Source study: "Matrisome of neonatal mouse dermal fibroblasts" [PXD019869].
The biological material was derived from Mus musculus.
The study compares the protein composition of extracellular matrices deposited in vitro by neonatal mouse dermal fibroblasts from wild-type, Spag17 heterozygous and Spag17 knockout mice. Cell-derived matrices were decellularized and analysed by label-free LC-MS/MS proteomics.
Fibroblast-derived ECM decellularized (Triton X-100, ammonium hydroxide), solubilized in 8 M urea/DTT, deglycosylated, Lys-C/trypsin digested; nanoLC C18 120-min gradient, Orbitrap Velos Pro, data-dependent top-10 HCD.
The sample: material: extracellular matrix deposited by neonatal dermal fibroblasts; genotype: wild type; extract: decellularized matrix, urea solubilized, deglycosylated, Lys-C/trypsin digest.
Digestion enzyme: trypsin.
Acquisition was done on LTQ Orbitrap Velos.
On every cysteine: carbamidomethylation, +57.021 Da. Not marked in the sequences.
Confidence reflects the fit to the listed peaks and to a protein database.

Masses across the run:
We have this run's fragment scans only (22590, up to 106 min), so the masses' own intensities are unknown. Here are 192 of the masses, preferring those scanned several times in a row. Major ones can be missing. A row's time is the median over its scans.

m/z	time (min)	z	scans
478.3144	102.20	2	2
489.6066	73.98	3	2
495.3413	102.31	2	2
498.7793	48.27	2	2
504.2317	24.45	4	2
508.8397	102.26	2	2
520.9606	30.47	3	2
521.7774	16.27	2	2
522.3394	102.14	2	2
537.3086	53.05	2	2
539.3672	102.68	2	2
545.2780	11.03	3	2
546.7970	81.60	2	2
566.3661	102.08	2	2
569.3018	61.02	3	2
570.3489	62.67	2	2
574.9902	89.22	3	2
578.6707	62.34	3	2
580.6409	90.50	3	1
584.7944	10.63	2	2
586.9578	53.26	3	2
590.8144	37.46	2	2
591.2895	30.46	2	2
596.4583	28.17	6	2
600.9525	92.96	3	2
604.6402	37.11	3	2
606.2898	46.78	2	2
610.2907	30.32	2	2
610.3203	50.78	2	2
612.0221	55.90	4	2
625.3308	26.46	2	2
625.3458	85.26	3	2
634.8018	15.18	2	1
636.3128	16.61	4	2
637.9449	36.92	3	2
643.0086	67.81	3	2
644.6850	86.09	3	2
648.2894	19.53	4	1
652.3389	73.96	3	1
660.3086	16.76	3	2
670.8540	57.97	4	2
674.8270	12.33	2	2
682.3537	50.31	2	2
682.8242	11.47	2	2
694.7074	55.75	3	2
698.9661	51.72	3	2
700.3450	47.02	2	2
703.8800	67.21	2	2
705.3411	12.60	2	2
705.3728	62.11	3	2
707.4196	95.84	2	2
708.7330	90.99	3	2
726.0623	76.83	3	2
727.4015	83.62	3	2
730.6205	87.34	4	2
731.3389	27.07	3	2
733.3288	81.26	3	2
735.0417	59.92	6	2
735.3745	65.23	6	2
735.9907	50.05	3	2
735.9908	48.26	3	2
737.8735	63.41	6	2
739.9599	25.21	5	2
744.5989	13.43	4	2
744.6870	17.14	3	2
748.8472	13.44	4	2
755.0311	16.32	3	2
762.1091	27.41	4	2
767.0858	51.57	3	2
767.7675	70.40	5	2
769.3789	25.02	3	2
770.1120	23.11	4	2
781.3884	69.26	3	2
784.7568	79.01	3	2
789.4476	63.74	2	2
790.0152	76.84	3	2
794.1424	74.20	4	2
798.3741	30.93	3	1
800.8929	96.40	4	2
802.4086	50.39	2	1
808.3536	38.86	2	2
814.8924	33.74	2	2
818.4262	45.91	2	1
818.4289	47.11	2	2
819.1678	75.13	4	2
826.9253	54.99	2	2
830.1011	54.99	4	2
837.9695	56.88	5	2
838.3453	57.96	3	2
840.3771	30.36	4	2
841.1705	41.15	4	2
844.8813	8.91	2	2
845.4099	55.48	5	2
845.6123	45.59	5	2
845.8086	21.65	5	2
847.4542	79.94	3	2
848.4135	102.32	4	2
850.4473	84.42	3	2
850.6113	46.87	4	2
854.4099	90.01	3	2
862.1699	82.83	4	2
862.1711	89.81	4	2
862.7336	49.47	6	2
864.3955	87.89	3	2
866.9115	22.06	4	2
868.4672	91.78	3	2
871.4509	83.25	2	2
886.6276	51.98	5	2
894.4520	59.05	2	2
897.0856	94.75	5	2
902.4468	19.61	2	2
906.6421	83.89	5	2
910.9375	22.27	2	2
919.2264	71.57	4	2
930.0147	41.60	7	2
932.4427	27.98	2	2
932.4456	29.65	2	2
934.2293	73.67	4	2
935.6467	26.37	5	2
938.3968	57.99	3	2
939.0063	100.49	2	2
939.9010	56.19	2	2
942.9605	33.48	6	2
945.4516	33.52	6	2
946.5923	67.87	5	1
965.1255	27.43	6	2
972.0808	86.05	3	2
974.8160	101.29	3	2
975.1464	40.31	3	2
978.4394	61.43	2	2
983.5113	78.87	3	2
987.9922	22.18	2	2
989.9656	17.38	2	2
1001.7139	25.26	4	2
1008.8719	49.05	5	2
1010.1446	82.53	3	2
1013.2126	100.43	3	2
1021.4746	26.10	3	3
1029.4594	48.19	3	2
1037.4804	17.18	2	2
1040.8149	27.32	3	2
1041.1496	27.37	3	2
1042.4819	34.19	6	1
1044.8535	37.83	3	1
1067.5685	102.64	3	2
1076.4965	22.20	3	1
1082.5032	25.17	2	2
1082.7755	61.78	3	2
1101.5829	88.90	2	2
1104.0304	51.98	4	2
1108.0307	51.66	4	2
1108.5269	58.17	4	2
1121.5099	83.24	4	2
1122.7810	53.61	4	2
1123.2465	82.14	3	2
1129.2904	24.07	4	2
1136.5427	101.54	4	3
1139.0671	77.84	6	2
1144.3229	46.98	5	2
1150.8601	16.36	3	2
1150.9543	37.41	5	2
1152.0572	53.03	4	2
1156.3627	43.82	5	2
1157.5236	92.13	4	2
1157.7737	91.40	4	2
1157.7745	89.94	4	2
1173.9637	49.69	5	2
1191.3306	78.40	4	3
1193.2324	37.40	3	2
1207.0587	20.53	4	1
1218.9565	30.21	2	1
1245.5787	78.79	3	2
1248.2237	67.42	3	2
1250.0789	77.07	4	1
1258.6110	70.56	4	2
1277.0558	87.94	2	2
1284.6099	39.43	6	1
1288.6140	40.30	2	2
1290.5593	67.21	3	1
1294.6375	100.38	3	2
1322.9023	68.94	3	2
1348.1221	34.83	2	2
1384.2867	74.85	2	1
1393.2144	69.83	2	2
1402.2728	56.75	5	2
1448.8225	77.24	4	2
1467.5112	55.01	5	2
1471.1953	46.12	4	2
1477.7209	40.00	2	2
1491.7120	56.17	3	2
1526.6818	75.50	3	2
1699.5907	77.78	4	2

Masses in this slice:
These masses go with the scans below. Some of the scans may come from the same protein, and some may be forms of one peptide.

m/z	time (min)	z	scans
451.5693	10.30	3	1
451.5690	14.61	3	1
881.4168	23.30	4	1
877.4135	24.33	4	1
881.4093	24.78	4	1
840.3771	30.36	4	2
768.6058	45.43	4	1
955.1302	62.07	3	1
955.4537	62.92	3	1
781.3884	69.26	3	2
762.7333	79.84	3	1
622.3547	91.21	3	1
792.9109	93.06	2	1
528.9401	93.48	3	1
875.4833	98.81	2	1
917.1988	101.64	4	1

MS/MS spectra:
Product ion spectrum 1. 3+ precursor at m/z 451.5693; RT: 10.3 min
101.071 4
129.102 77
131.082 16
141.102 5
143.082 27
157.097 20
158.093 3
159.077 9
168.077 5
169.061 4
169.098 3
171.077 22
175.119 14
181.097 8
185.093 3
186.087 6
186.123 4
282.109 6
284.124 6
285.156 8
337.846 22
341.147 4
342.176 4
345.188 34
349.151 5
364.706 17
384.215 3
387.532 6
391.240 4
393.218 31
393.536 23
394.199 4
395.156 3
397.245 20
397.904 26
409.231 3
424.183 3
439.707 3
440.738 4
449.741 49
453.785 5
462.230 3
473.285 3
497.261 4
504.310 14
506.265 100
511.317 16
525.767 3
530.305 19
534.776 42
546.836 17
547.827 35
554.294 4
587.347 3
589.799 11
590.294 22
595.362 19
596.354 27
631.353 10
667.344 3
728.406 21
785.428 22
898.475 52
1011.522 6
Suggested sequence: GVQGP[Oxidation]P[Oxidation]GPTGKP[Oxidation]GR, 75%
Fragment matches: 101.07 immonium Q; 129.10 a2; 131.08 int TG-CO; 143.08 int GP[Oxidation]-CO; 157.10 b2; 158.09 y1-NH3; 159.08 int TG; 171.08 int GP[Oxidation]; 175.12 y1; 186.09 int QG; 186.12 int GK; 284.12 int GP[Oxidation]P[Oxidation]; 285.16 b3; 341.15 int GP[Oxidation]P[Oxidation]G; 342.18 b4; 345.19 y3; 364.71 y7^2+; 384.22 y8-H2O^2+; 393.22 y8^2+; 440.74 y9-H2O^2+; 449.74 y9^2+; 473.29 y4; 497.26 y10-H2O^2+; 506.27 y10^2+; 525.77 y11-H2O^2+; 530.31 y5; 534.78 y11^2+; 554.29 int P[Oxidation]GPTGK; 589.80 b13^2+; 590.29 y12-NH3^2+; 631.35 y6; 728.41 y7; 785.43 y8; 898.48 y9; 1011.52 y10

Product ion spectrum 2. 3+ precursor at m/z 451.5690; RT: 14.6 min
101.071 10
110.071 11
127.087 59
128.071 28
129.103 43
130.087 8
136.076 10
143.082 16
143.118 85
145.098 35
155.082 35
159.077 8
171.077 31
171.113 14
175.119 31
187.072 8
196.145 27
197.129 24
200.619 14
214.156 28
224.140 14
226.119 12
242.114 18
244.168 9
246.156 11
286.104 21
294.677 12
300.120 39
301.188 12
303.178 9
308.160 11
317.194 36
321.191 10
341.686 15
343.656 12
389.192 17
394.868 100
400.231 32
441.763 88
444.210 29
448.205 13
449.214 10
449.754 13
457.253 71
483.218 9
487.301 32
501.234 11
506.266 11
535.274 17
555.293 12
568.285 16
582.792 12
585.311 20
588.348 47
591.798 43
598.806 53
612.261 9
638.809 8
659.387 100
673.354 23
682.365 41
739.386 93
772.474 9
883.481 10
Suggested sequence: no peptide assigned

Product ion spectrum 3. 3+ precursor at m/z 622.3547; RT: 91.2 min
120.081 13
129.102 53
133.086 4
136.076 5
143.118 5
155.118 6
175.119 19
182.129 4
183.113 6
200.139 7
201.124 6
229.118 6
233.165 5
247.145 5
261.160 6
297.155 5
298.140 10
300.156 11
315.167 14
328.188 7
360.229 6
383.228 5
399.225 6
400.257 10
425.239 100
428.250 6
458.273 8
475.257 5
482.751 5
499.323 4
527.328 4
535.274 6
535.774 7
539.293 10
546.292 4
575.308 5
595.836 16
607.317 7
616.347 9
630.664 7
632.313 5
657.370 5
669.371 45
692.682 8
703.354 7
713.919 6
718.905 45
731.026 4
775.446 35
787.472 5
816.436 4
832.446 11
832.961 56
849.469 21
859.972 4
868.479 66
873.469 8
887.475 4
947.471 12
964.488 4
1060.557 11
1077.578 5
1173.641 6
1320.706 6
Suggested sequence: KADIVFLLDGSINFRR picked at isotope +1, 90%
Fragment matches: 120.08 immonium F; 175.12 y1; 182.13 b2-H2O; 183.11 b2-NH3; 200.14 b2; 201.12 int SI; 229.12 int DI; 233.17 int FL-CO; 247.15 int VF; 261.16 int FL; 297.16 b3-H2O; 298.14 b3-NH3; 300.16 int ADI; 315.17 b3; 328.19 int DIV; 360.23 int IVF; 399.23 int ADIV; 400.26 a4; 425.24 y7^2+; 428.25 b4; 475.26 int DIVF; 482.75 y8^2+; 539.29 y9^2+; 575.31 y4-NH3; 595.84 y10^2+; 616.35 precursor-NH3^3+; 669.37 y11^2+; 718.91 y12^2+; 775.45 y13^2+; 787.47 b7; 832.45 y7-NH3; 832.96 y14^2+; 849.47 y7; 859.97 y15-NH3^2+; 868.48 y15^2+; 947.47 y8-NH3; 964.49 y8; 1060.56 y9-NH3; 1077.58 y9; 1173.64 y10-NH3; 1320.71 y11-NH3

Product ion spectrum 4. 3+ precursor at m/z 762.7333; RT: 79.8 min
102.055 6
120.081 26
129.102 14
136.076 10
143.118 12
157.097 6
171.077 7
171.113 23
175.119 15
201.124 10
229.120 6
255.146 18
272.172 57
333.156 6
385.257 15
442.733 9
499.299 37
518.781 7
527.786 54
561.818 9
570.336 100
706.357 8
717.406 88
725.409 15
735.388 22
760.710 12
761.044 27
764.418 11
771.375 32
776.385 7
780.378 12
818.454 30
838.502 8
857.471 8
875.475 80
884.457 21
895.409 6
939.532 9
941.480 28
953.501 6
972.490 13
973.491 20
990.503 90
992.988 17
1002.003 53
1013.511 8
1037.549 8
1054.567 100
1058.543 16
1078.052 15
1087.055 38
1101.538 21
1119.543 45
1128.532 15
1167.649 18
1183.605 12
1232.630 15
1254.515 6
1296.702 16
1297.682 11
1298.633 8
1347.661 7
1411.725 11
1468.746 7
Suggested sequence: LGLGNNRITDIEN[Deamidated]GTFANIPR, 99%
Fragment matches: 102.06 immonium E; 120.08 immonium F; 143.12 a2; 171.11 b2; 175.12 y1; 201.12 int DI-CO; 229.12 int DI; 255.15 y2-NH3; 272.17 y2; 333.16 int FAN; 385.26 y3; 499.30 y4; 518.78 b10-H2O^2+; 527.79 b10^2+; 570.34 y5; 706.36 b13^2+; 717.41 y6; 725.41 b7; 818.45 y7; 857.47 y8-H2O; 875.48 y8; 939.53 b9; 972.49 y9-H2O; 973.49 y17^2+; 990.50 y9; 992.99 y18-H2O^2+; 1002.00 y18^2+; 1054.57 b10; 1058.54 y19^2+; 1078.05 y20-H2O^2+; 1087.06 y20^2+; 1101.54 y10-H2O; 1119.54 y10; 1167.65 b11; 1232.63 y11; 1296.70 b12; 1347.66 y12; 1411.73 b13; 1468.75 b14

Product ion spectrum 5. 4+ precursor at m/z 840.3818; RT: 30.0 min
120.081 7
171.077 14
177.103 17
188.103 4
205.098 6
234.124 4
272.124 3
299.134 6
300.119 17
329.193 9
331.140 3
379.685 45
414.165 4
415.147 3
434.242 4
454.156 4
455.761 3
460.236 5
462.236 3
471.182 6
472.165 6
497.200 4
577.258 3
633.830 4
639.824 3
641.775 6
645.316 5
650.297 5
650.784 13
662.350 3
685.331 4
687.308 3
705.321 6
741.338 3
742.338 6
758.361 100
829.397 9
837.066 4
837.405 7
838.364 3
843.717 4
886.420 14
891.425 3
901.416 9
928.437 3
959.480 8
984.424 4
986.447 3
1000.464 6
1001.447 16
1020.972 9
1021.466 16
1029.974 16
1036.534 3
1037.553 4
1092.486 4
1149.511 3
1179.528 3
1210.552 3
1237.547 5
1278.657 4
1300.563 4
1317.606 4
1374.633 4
Suggested sequence: GYP[Oxidation]GLDGAKGEAGAPGVKGESGSP[Oxidation]GENGSP[Oxidation]GP[Oxidation]MGPR, 15%; or GYPGLDGAKGEAGAP[Oxidation]GVKGESGSP[Oxidation]GENGSP[Oxidation]GP[Oxidation]MGPR, 10%
These differ only in where the modification sits.
Fragment matches (best match): 300.12 int P[Oxidation]GE; 329.19 y3; 460.24 y4; 471.18 int P[Oxidation]GENG; 641.78 y13-H2O^2+; 650.78 y13^2+; 843.72 b28^3+; 984.42 y10-NH3; 1001.45 y10; 1020.97 b23-H2O^2+; 1021.47 b23-NH3^2+; 1029.97 b23^2+; 1149.51 y25^2+; 1179.53 b26^2+; 1300.56 y13

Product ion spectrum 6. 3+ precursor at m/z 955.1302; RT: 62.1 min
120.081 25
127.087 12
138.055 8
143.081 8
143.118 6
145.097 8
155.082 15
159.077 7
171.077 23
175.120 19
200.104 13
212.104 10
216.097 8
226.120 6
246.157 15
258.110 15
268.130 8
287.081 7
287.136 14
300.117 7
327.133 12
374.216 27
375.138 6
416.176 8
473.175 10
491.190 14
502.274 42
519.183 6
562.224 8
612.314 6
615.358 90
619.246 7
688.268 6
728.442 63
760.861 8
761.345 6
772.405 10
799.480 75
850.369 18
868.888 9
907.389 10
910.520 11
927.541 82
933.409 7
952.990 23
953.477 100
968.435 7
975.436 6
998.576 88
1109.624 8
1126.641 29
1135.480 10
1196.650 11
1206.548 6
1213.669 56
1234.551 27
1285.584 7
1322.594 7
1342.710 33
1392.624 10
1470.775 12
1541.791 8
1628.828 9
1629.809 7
Suggested sequence: FGGGGDAGSKGPM[Oxidation]VSAQESQAQAILQQAR picked at isotope +1, 90%
Fragment matches: 120.08 immonium F; 127.09 int GP-CO; 155.08 int GP; 159.08 int SA; 175.12 y1; 200.10 int AQ; 216.10 int SQ; 246.16 y2; 258.11 int QE; 287.14 int SAQ; 374.22 y3; 416.18 int SAQE; 473.18 b6-H2O; 491.19 b6; 502.27 y4; 562.22 b7; 615.36 y5; 619.25 b8; 688.27 b9-H2O; 728.44 y6; 799.48 y7; 868.89 b19^2+; 910.52 y8-NH3; 927.54 y8; 968.44 b21^2+; 998.58 y9; 1126.64 y10; 1135.48 b13; 1196.65 y11-NH3; 1213.67 y11; 1234.55 b14; 1342.71 y12; 1392.62 b16; 1470.78 y13; 1541.79 y14; 1628.83 y15

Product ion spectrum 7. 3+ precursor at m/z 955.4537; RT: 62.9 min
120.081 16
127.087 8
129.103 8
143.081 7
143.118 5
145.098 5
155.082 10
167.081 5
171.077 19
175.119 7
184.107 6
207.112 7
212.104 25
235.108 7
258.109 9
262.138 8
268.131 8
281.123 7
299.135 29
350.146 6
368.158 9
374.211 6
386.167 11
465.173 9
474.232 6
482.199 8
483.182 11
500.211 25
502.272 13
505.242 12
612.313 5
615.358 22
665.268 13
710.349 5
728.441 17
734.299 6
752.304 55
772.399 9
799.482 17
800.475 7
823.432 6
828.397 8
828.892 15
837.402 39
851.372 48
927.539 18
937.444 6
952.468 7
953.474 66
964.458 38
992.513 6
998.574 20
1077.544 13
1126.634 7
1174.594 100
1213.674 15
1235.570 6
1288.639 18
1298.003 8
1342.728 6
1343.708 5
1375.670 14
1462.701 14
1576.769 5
Suggested sequence: FGGGGDAGSKGPM[Oxidation]VSAQ[Deamidated]ESQAQAILQQAR picked at isotope +1, 90%
Fragment matches: 120.08 immonium F; 175.12 y1; 374.21 y3; 502.27 y4; 615.36 y5; 728.44 y6; 799.48 y7; 927.54 y8; 998.57 y9; 1126.63 y10; 1213.67 y11

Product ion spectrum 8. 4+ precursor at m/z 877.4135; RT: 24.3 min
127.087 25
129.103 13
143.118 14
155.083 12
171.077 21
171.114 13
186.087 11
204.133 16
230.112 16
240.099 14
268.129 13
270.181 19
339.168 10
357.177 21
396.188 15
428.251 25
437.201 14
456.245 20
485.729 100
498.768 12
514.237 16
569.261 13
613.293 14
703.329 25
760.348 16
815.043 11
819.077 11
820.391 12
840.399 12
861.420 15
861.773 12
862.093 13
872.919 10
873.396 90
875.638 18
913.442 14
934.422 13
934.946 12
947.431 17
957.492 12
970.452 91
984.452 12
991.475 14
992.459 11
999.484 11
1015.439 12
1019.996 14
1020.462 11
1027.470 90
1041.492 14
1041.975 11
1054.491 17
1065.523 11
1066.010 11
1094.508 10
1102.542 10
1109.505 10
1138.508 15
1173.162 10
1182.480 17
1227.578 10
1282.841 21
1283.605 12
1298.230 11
Suggested sequence: GQAGEP[Oxidation]GIAGFKGDQGPKGETGPAGPQGAP[Oxidation]GP[Oxidation]AGEEGK, 30%
Fragment matches: 129.10 y1-H2O; 186.09 b2; 204.13 y2; 240.10 b3-NH3; 437.20 y9^2+; 703.33 y7; 760.35 y8; 872.92 precursor-H2O^4+; 873.40 y9; 984.45 b11-NH3; 991.48 b21-NH3^2+; 1020.00 b22-NH3^2+; 1094.51 y24-H2O^2+; 1283.61 y14

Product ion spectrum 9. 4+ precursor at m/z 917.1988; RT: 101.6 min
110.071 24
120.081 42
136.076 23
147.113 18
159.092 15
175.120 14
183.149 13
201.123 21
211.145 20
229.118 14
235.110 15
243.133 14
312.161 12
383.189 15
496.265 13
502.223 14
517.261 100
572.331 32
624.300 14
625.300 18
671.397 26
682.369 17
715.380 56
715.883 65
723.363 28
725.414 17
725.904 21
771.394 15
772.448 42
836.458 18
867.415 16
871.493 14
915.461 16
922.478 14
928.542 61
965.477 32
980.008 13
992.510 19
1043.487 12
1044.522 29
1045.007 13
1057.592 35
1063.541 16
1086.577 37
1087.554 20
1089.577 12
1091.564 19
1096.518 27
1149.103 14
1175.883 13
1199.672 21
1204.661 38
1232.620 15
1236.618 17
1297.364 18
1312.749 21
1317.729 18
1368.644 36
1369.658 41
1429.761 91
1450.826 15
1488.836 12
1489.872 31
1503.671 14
Suggested sequence: GMNALHVLEMSANPLEN[Deamidated]N[Deamidated]GIEPGAFEGVTVFHIR, 60%; or GMNALHVLEMSANPLENN[Deamidated]GIEPGAFEGVTVFHIR picked at isotope +1, 20%
Either deamidation, or the instrument picked a heavier isotope.
Fragment matches (best match): 110.07 immonium H; 120.08 immonium F; 175.12 y1; 183.15 int PL-CO; 201.12 int VT; 211.15 int PL; 243.13 int LE; 572.33 y4; 624.30 b6; 671.40 y5; 715.38 y13^2+; 715.88 y13^2+ M+1; 723.36 b7; 771.39 y14-NH3^2+; 772.45 y6; 836.46 b8; 922.48 y17^2+; 928.54 y8; 965.48 b9; 1044.52 y19^2+; 1057.59 y9; 1096.52 b10; 1204.66 y10; 1368.64 b13; 1369.66 b13 M+1; 1429.76 y13

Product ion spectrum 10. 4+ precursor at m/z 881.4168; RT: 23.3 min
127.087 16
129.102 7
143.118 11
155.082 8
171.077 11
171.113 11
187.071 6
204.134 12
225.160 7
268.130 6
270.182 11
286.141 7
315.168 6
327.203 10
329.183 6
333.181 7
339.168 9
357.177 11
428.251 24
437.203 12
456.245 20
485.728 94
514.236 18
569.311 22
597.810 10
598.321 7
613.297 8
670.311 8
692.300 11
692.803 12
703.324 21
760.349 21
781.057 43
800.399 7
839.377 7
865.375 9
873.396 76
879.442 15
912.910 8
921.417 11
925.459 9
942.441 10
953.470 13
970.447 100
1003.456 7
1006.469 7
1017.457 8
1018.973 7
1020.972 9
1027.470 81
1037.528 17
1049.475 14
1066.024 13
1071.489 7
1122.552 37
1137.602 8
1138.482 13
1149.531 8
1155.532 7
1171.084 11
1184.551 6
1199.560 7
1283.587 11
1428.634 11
Suggested sequence: GQAGEP[Oxidation]GIAGFKGDQGPKGETGP[Oxidation]AGPQGAP[Oxidation]GP[Oxidation]AGEEGK, 15%; or GQAGEP[Oxidation]GIAGFKGDQGP[Oxidation]KGETGPAGPQGAP[Oxidation]GP[Oxidation]AGEEGK, 10%
These differ only in where the modification sits.
Fragment matches (best match): 129.10 y1-H2O; 204.13 y2; 315.17 y3-H2O; 333.18 y3; 339.17 int P[Oxidation]AGP; 437.20 y9^2+; 703.32 y7; 760.35 y8; 873.40 y9; 970.45 y21^2+; 1018.97 y22^2+; 1283.59 y14

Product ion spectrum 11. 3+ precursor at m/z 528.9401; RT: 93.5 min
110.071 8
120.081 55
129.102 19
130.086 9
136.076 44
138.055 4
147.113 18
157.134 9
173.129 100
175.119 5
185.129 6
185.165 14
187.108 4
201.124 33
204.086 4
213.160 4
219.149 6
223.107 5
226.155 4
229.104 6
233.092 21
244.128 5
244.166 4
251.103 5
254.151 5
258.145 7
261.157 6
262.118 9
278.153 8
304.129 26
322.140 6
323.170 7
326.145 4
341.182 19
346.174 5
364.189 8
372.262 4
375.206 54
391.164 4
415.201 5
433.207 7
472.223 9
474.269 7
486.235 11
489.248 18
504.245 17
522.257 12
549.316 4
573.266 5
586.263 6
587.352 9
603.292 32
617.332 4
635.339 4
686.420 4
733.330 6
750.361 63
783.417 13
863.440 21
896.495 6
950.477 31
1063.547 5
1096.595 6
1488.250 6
Suggested sequence: SLYSAISLFNNPMK, 99%
Fragment matches: 120.08 immonium F; 129.10 y1-H2O; 130.09 y1-NH3; 136.08 immonium Y; 147.11 y1; 157.13 int AI-CO; 173.13 a2; 185.13 int AI; 201.12 b2; 223.11 int YS-CO; 233.09 int YS-H2O; 251.10 int YS; 261.16 int LF; 262.12 int FN; 278.15 y2; 304.13 int YSA-H2O; 322.14 int YSA; 326.15 int NNP; 346.17 b3-H2O; 364.19 b3; 375.21 y3; 433.21 b4-H2O; 472.22 y4-NH3; 489.25 y4; 504.25 b5-H2O; 522.26 b5; 586.26 y5-NH3; 603.29 y5; 617.33 b6-H2O; 635.34 b6; 733.33 y6-NH3; 750.36 y6; 863.44 y7; 950.48 y8

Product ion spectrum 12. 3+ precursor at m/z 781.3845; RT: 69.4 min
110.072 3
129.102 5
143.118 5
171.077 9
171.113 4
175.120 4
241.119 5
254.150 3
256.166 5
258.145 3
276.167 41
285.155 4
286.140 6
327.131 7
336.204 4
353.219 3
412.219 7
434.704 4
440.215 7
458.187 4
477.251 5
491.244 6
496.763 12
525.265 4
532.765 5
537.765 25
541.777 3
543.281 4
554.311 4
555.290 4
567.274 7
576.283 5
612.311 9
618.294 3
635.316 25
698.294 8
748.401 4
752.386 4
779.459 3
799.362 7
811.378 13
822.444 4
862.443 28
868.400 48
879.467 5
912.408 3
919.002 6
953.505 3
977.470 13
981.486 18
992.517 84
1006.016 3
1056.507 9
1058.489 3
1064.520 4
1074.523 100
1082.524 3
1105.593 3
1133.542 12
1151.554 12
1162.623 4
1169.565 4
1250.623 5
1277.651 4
Suggested sequence: VVHCSDLGLTSVPN[Deamidated]NIPFDTR, 98%
Fragment matches: 110.07 immonium H; 143.12 int LG-CO; 171.11 int LG; 175.12 y1; 276.17 y2; 286.14 int DLG; 327.13 int PN[Deamidated]N; 336.20 b3; 434.70 b8^2+; 440.22 int PN[Deamidated]NI; 491.24 b9^2+; 532.77 b10-H2O^2+; 537.77 y9^2+; 576.28 b11-H2O^2+; 618.29 y5-NH3; 635.32 y5; 698.29 b6; 748.40 y6; 811.38 b7; 862.44 y7; 868.40 b8; 977.47 y8; 981.49 b9; 1056.51 y9-H2O; 1064.52 b10-H2O; 1074.52 y9; 1082.52 b10; 1151.55 b11-H2O; 1169.57 b11; 1250.62 b12-H2O

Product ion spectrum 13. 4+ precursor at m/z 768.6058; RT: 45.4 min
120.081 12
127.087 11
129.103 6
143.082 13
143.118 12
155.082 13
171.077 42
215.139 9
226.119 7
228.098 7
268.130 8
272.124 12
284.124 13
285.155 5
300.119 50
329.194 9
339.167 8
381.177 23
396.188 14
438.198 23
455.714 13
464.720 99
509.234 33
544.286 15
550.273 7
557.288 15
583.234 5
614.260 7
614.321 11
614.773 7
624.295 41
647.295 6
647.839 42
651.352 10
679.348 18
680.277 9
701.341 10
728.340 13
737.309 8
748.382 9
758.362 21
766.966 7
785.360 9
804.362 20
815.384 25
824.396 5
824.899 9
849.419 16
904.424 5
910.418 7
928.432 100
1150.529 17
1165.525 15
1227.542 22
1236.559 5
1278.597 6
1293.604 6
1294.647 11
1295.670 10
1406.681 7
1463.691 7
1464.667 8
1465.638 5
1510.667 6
Suggested sequence: GP[Oxidation]P[Oxidation]GPAGAP[Oxidation]GPQGFQGNPGEPGEP[Oxidation]GVSGPMGPR, 10%; or GP[Oxidation]P[Oxidation]GPAGAPGPQGFQGNP[Oxidation]GEPGEP[Oxidation]GVSGPMGPR, 10%; or GPP[Oxidation]GPAGAP[Oxidation]GP[Oxidation]QGFQGNPGEPGEP[Oxidation]GVSGPMGPR, 5%; or GP[Oxidation]P[Oxidation]GPAGAPGPQGFQGNPGEP[Oxidation]GEP[Oxidation]GVSGPMGPR, 5%
These differ only in where the modification sits.
Fragment matches (best match): 120.08 immonium F; 143.08 a2; 171.08 b2; 284.12 b3; 329.19 y3; 438.20 b5; 509.23 b6; 557.29 y5; 701.34 y7; 904.42 b11; 1236.56 b14

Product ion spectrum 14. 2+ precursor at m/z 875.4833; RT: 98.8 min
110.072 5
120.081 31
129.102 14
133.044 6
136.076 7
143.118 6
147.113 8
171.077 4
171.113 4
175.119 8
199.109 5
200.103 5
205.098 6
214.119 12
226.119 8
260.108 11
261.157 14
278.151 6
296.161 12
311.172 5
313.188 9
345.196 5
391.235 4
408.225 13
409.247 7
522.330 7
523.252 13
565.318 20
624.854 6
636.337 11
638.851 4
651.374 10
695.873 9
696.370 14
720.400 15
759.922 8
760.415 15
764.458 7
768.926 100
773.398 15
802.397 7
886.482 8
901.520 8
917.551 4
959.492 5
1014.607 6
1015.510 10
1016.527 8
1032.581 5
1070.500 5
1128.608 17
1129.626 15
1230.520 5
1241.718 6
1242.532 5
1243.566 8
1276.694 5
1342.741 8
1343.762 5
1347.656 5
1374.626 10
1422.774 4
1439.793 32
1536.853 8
Suggested sequence: [Carbamyl]-GLPPTLLELHLDFNK, 90%
Fragment matches: 110.07 immonium H; 120.08 immonium F; 129.10 y1-H2O; 147.11 y1; 171.11 int PT-CO; 199.11 int PT; 214.12 b2; 261.16 y2; 278.15 int PPT-H2O; 296.16 int PPT; 311.17 b3; 408.23 b4; 409.25 int LPPT; 522.33 int PPTLL; 523.25 y4; 636.34 y5; 651.37 int PPTLLE; 720.40 y12^2+; 759.92 y13-H2O^2+; 760.42 y13-NH3^2+; 768.93 y13^2+; 773.40 y6; 886.48 y7; 1128.61 y9; 1342.74 b12; 1422.77 y12-NH3; 1439.79 y12; 1536.85 y13

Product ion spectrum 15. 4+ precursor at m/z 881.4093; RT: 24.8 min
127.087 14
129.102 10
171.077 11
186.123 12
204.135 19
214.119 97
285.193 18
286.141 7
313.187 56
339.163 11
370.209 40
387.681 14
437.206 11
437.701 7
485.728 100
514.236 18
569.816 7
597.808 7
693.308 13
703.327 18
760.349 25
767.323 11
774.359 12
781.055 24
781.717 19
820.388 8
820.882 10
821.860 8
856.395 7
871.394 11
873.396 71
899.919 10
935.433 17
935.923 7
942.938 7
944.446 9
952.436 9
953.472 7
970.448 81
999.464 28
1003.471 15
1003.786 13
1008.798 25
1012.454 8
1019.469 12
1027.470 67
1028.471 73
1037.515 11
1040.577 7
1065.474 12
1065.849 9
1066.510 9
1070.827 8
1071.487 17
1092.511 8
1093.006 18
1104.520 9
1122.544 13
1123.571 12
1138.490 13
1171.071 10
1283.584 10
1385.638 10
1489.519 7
Suggested sequence: GQAGEP[Oxidation]GIAGFKGDQGPKGETGP[Oxidation]AGPQGAP[Oxidation]GP[Oxidation]AGEEGK, 20%; or GQAGEP[Oxidation]GIAGFKGDQGP[Oxidation]KGETGPAGPQGAP[Oxidation]GP[Oxidation]AGEEGK, 10%; or GQAGEP[Oxidation]GIAGFKGDQGPKGETGPAGP[Oxidation]QGAP[Oxidation]GP[Oxidation]AGEEGK, 5%
These differ only in where the modification sits.
Fragment matches (best match): 129.10 y1-H2O; 186.12 y2-H2O; 204.14 y2; 437.21 y9^2+; 703.33 y7; 760.35 y8; 873.40 y9; 944.45 y10; 970.45 y21^2+; 1019.47 b22-H2O^2+; 1027.47 y33^3+; 1028.47 b22^2+; 1283.58 y14

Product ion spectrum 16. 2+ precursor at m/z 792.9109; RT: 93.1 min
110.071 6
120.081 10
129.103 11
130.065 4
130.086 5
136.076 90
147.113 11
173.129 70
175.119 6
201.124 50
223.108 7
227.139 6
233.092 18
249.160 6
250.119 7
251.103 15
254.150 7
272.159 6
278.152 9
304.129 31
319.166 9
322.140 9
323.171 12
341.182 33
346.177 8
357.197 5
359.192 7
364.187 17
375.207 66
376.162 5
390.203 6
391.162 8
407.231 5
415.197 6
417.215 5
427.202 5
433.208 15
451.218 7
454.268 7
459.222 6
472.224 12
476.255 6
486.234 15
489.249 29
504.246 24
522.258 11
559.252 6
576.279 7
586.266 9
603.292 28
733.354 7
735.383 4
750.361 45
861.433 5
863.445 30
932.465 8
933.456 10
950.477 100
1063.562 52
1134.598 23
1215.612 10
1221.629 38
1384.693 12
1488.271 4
The same neutral mass as scan 11, in a different charge state and at about the same time. Recurring here: that scan's y1, y2, y3, y4, y5, y6, y7 and y8.
Suggested sequence: SLYSAISLFNNPMK, 99%
Fragment matches: 120.08 immonium F; 129.10 y1-H2O; 130.09 y1-NH3; 136.08 immonium Y; 147.11 y1; 173.13 a2; 201.12 b2; 223.11 int YS-CO; 233.09 int YS-H2O; 251.10 int YS; 254.15 int SAI-H2O; 272.16 int SAI; 278.15 y2; 304.13 int YSA-H2O; 322.14 int YSA; 346.18 b3-H2O; 357.20 y3-H2O; 359.19 int SAIS; 364.19 b3; 375.21 y3; 376.16 int FNN; 433.21 b4-H2O; 451.22 b4; 472.22 y4-NH3; 489.25 y4; 504.25 b5-H2O; 522.26 b5; 586.27 y5-NH3; 603.29 y5; 750.36 y6; 863.45 y7; 932.47 y8-H2O; 933.46 y8-NH3; 950.48 y8; 1063.56 y9; 1134.60 y10; 1221.63 y11; 1384.69 y12

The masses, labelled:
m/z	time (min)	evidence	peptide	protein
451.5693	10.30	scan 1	GVQGP[Oxidation]P[Oxidation]GPTGKP[Oxidation]GR (uncertain)	Col5a1, if the peptide is right
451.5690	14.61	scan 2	unassigned	-
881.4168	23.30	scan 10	GQAGEP[Oxidation]GIAGFKGDQGPKGETGP[Oxidation]AGPQGAP[Oxidation]GP[Oxidation]AGEEGK (only a guess)	Col2a1, if the peptide is right
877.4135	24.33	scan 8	GQAGEP[Oxidation]GIAGFKGDQGPKGETGPAGPQGAP[Oxidation]GP[Oxidation]AGEEGK (only a guess)	Col2a1, if the peptide is right
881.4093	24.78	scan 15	GQAGEP[Oxidation]GIAGFKGDQGPKGETGP[Oxidation]AGPQGAP[Oxidation]GP[Oxidation]AGEEGK (only a guess)	Col2a1, if the peptide is right
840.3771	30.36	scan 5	GYP[Oxidation]GLDGAKGEAGAPGVKGESGSP[Oxidation]GENGSP[Oxidation]GP[Oxidation]MGPR (only a guess)	Col2a1, if the peptide is right
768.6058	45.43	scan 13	GP[Oxidation]P[Oxidation]GPAGAP[Oxidation]GPQGFQGNPGEPGEP[Oxidation]GVSGPMGPR (only a guess)	Col2a1, if the peptide is right
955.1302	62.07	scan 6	FGGGGDAGSKGPM[Oxidation]VSAQESQAQAILQQAR picked at isotope +1	Col5a1
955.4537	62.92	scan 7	FGGGGDAGSKGPM[Oxidation]VSAQ[Deamidated]ESQAQAILQQAR picked at isotope +1	Col5a1
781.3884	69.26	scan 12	VVHCSDLGLTSVPN[Deamidated]NIPFDTR	Aspn
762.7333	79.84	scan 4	LGLGNNRITDIEN[Deamidated]GTFANIPR	Aspn
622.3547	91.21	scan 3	KADIVFLLDGSINFRR picked at isotope +1	Col6a3
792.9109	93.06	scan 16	SLYSAISLFNNPMK	Aspn
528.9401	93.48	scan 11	SLYSAISLFNNPMK	Aspn
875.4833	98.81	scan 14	[Carbamyl]-GLPPTLLELHLDFNK	Aspn
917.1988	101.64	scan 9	GMNALHVLEMSANPLEN[Deamidated]N[Deamidated]GIEPGAFEGVTVFHIR (uncertain)	Aspn

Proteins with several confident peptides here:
- Scans 4, 9, 11, 12, 14 and 16: 5 peptides of Asporin (Aspn, Q99MQ4). These scans cover residues 78-98, 186-219, 231-245, 263-283 and 335-348 of its 373 residues.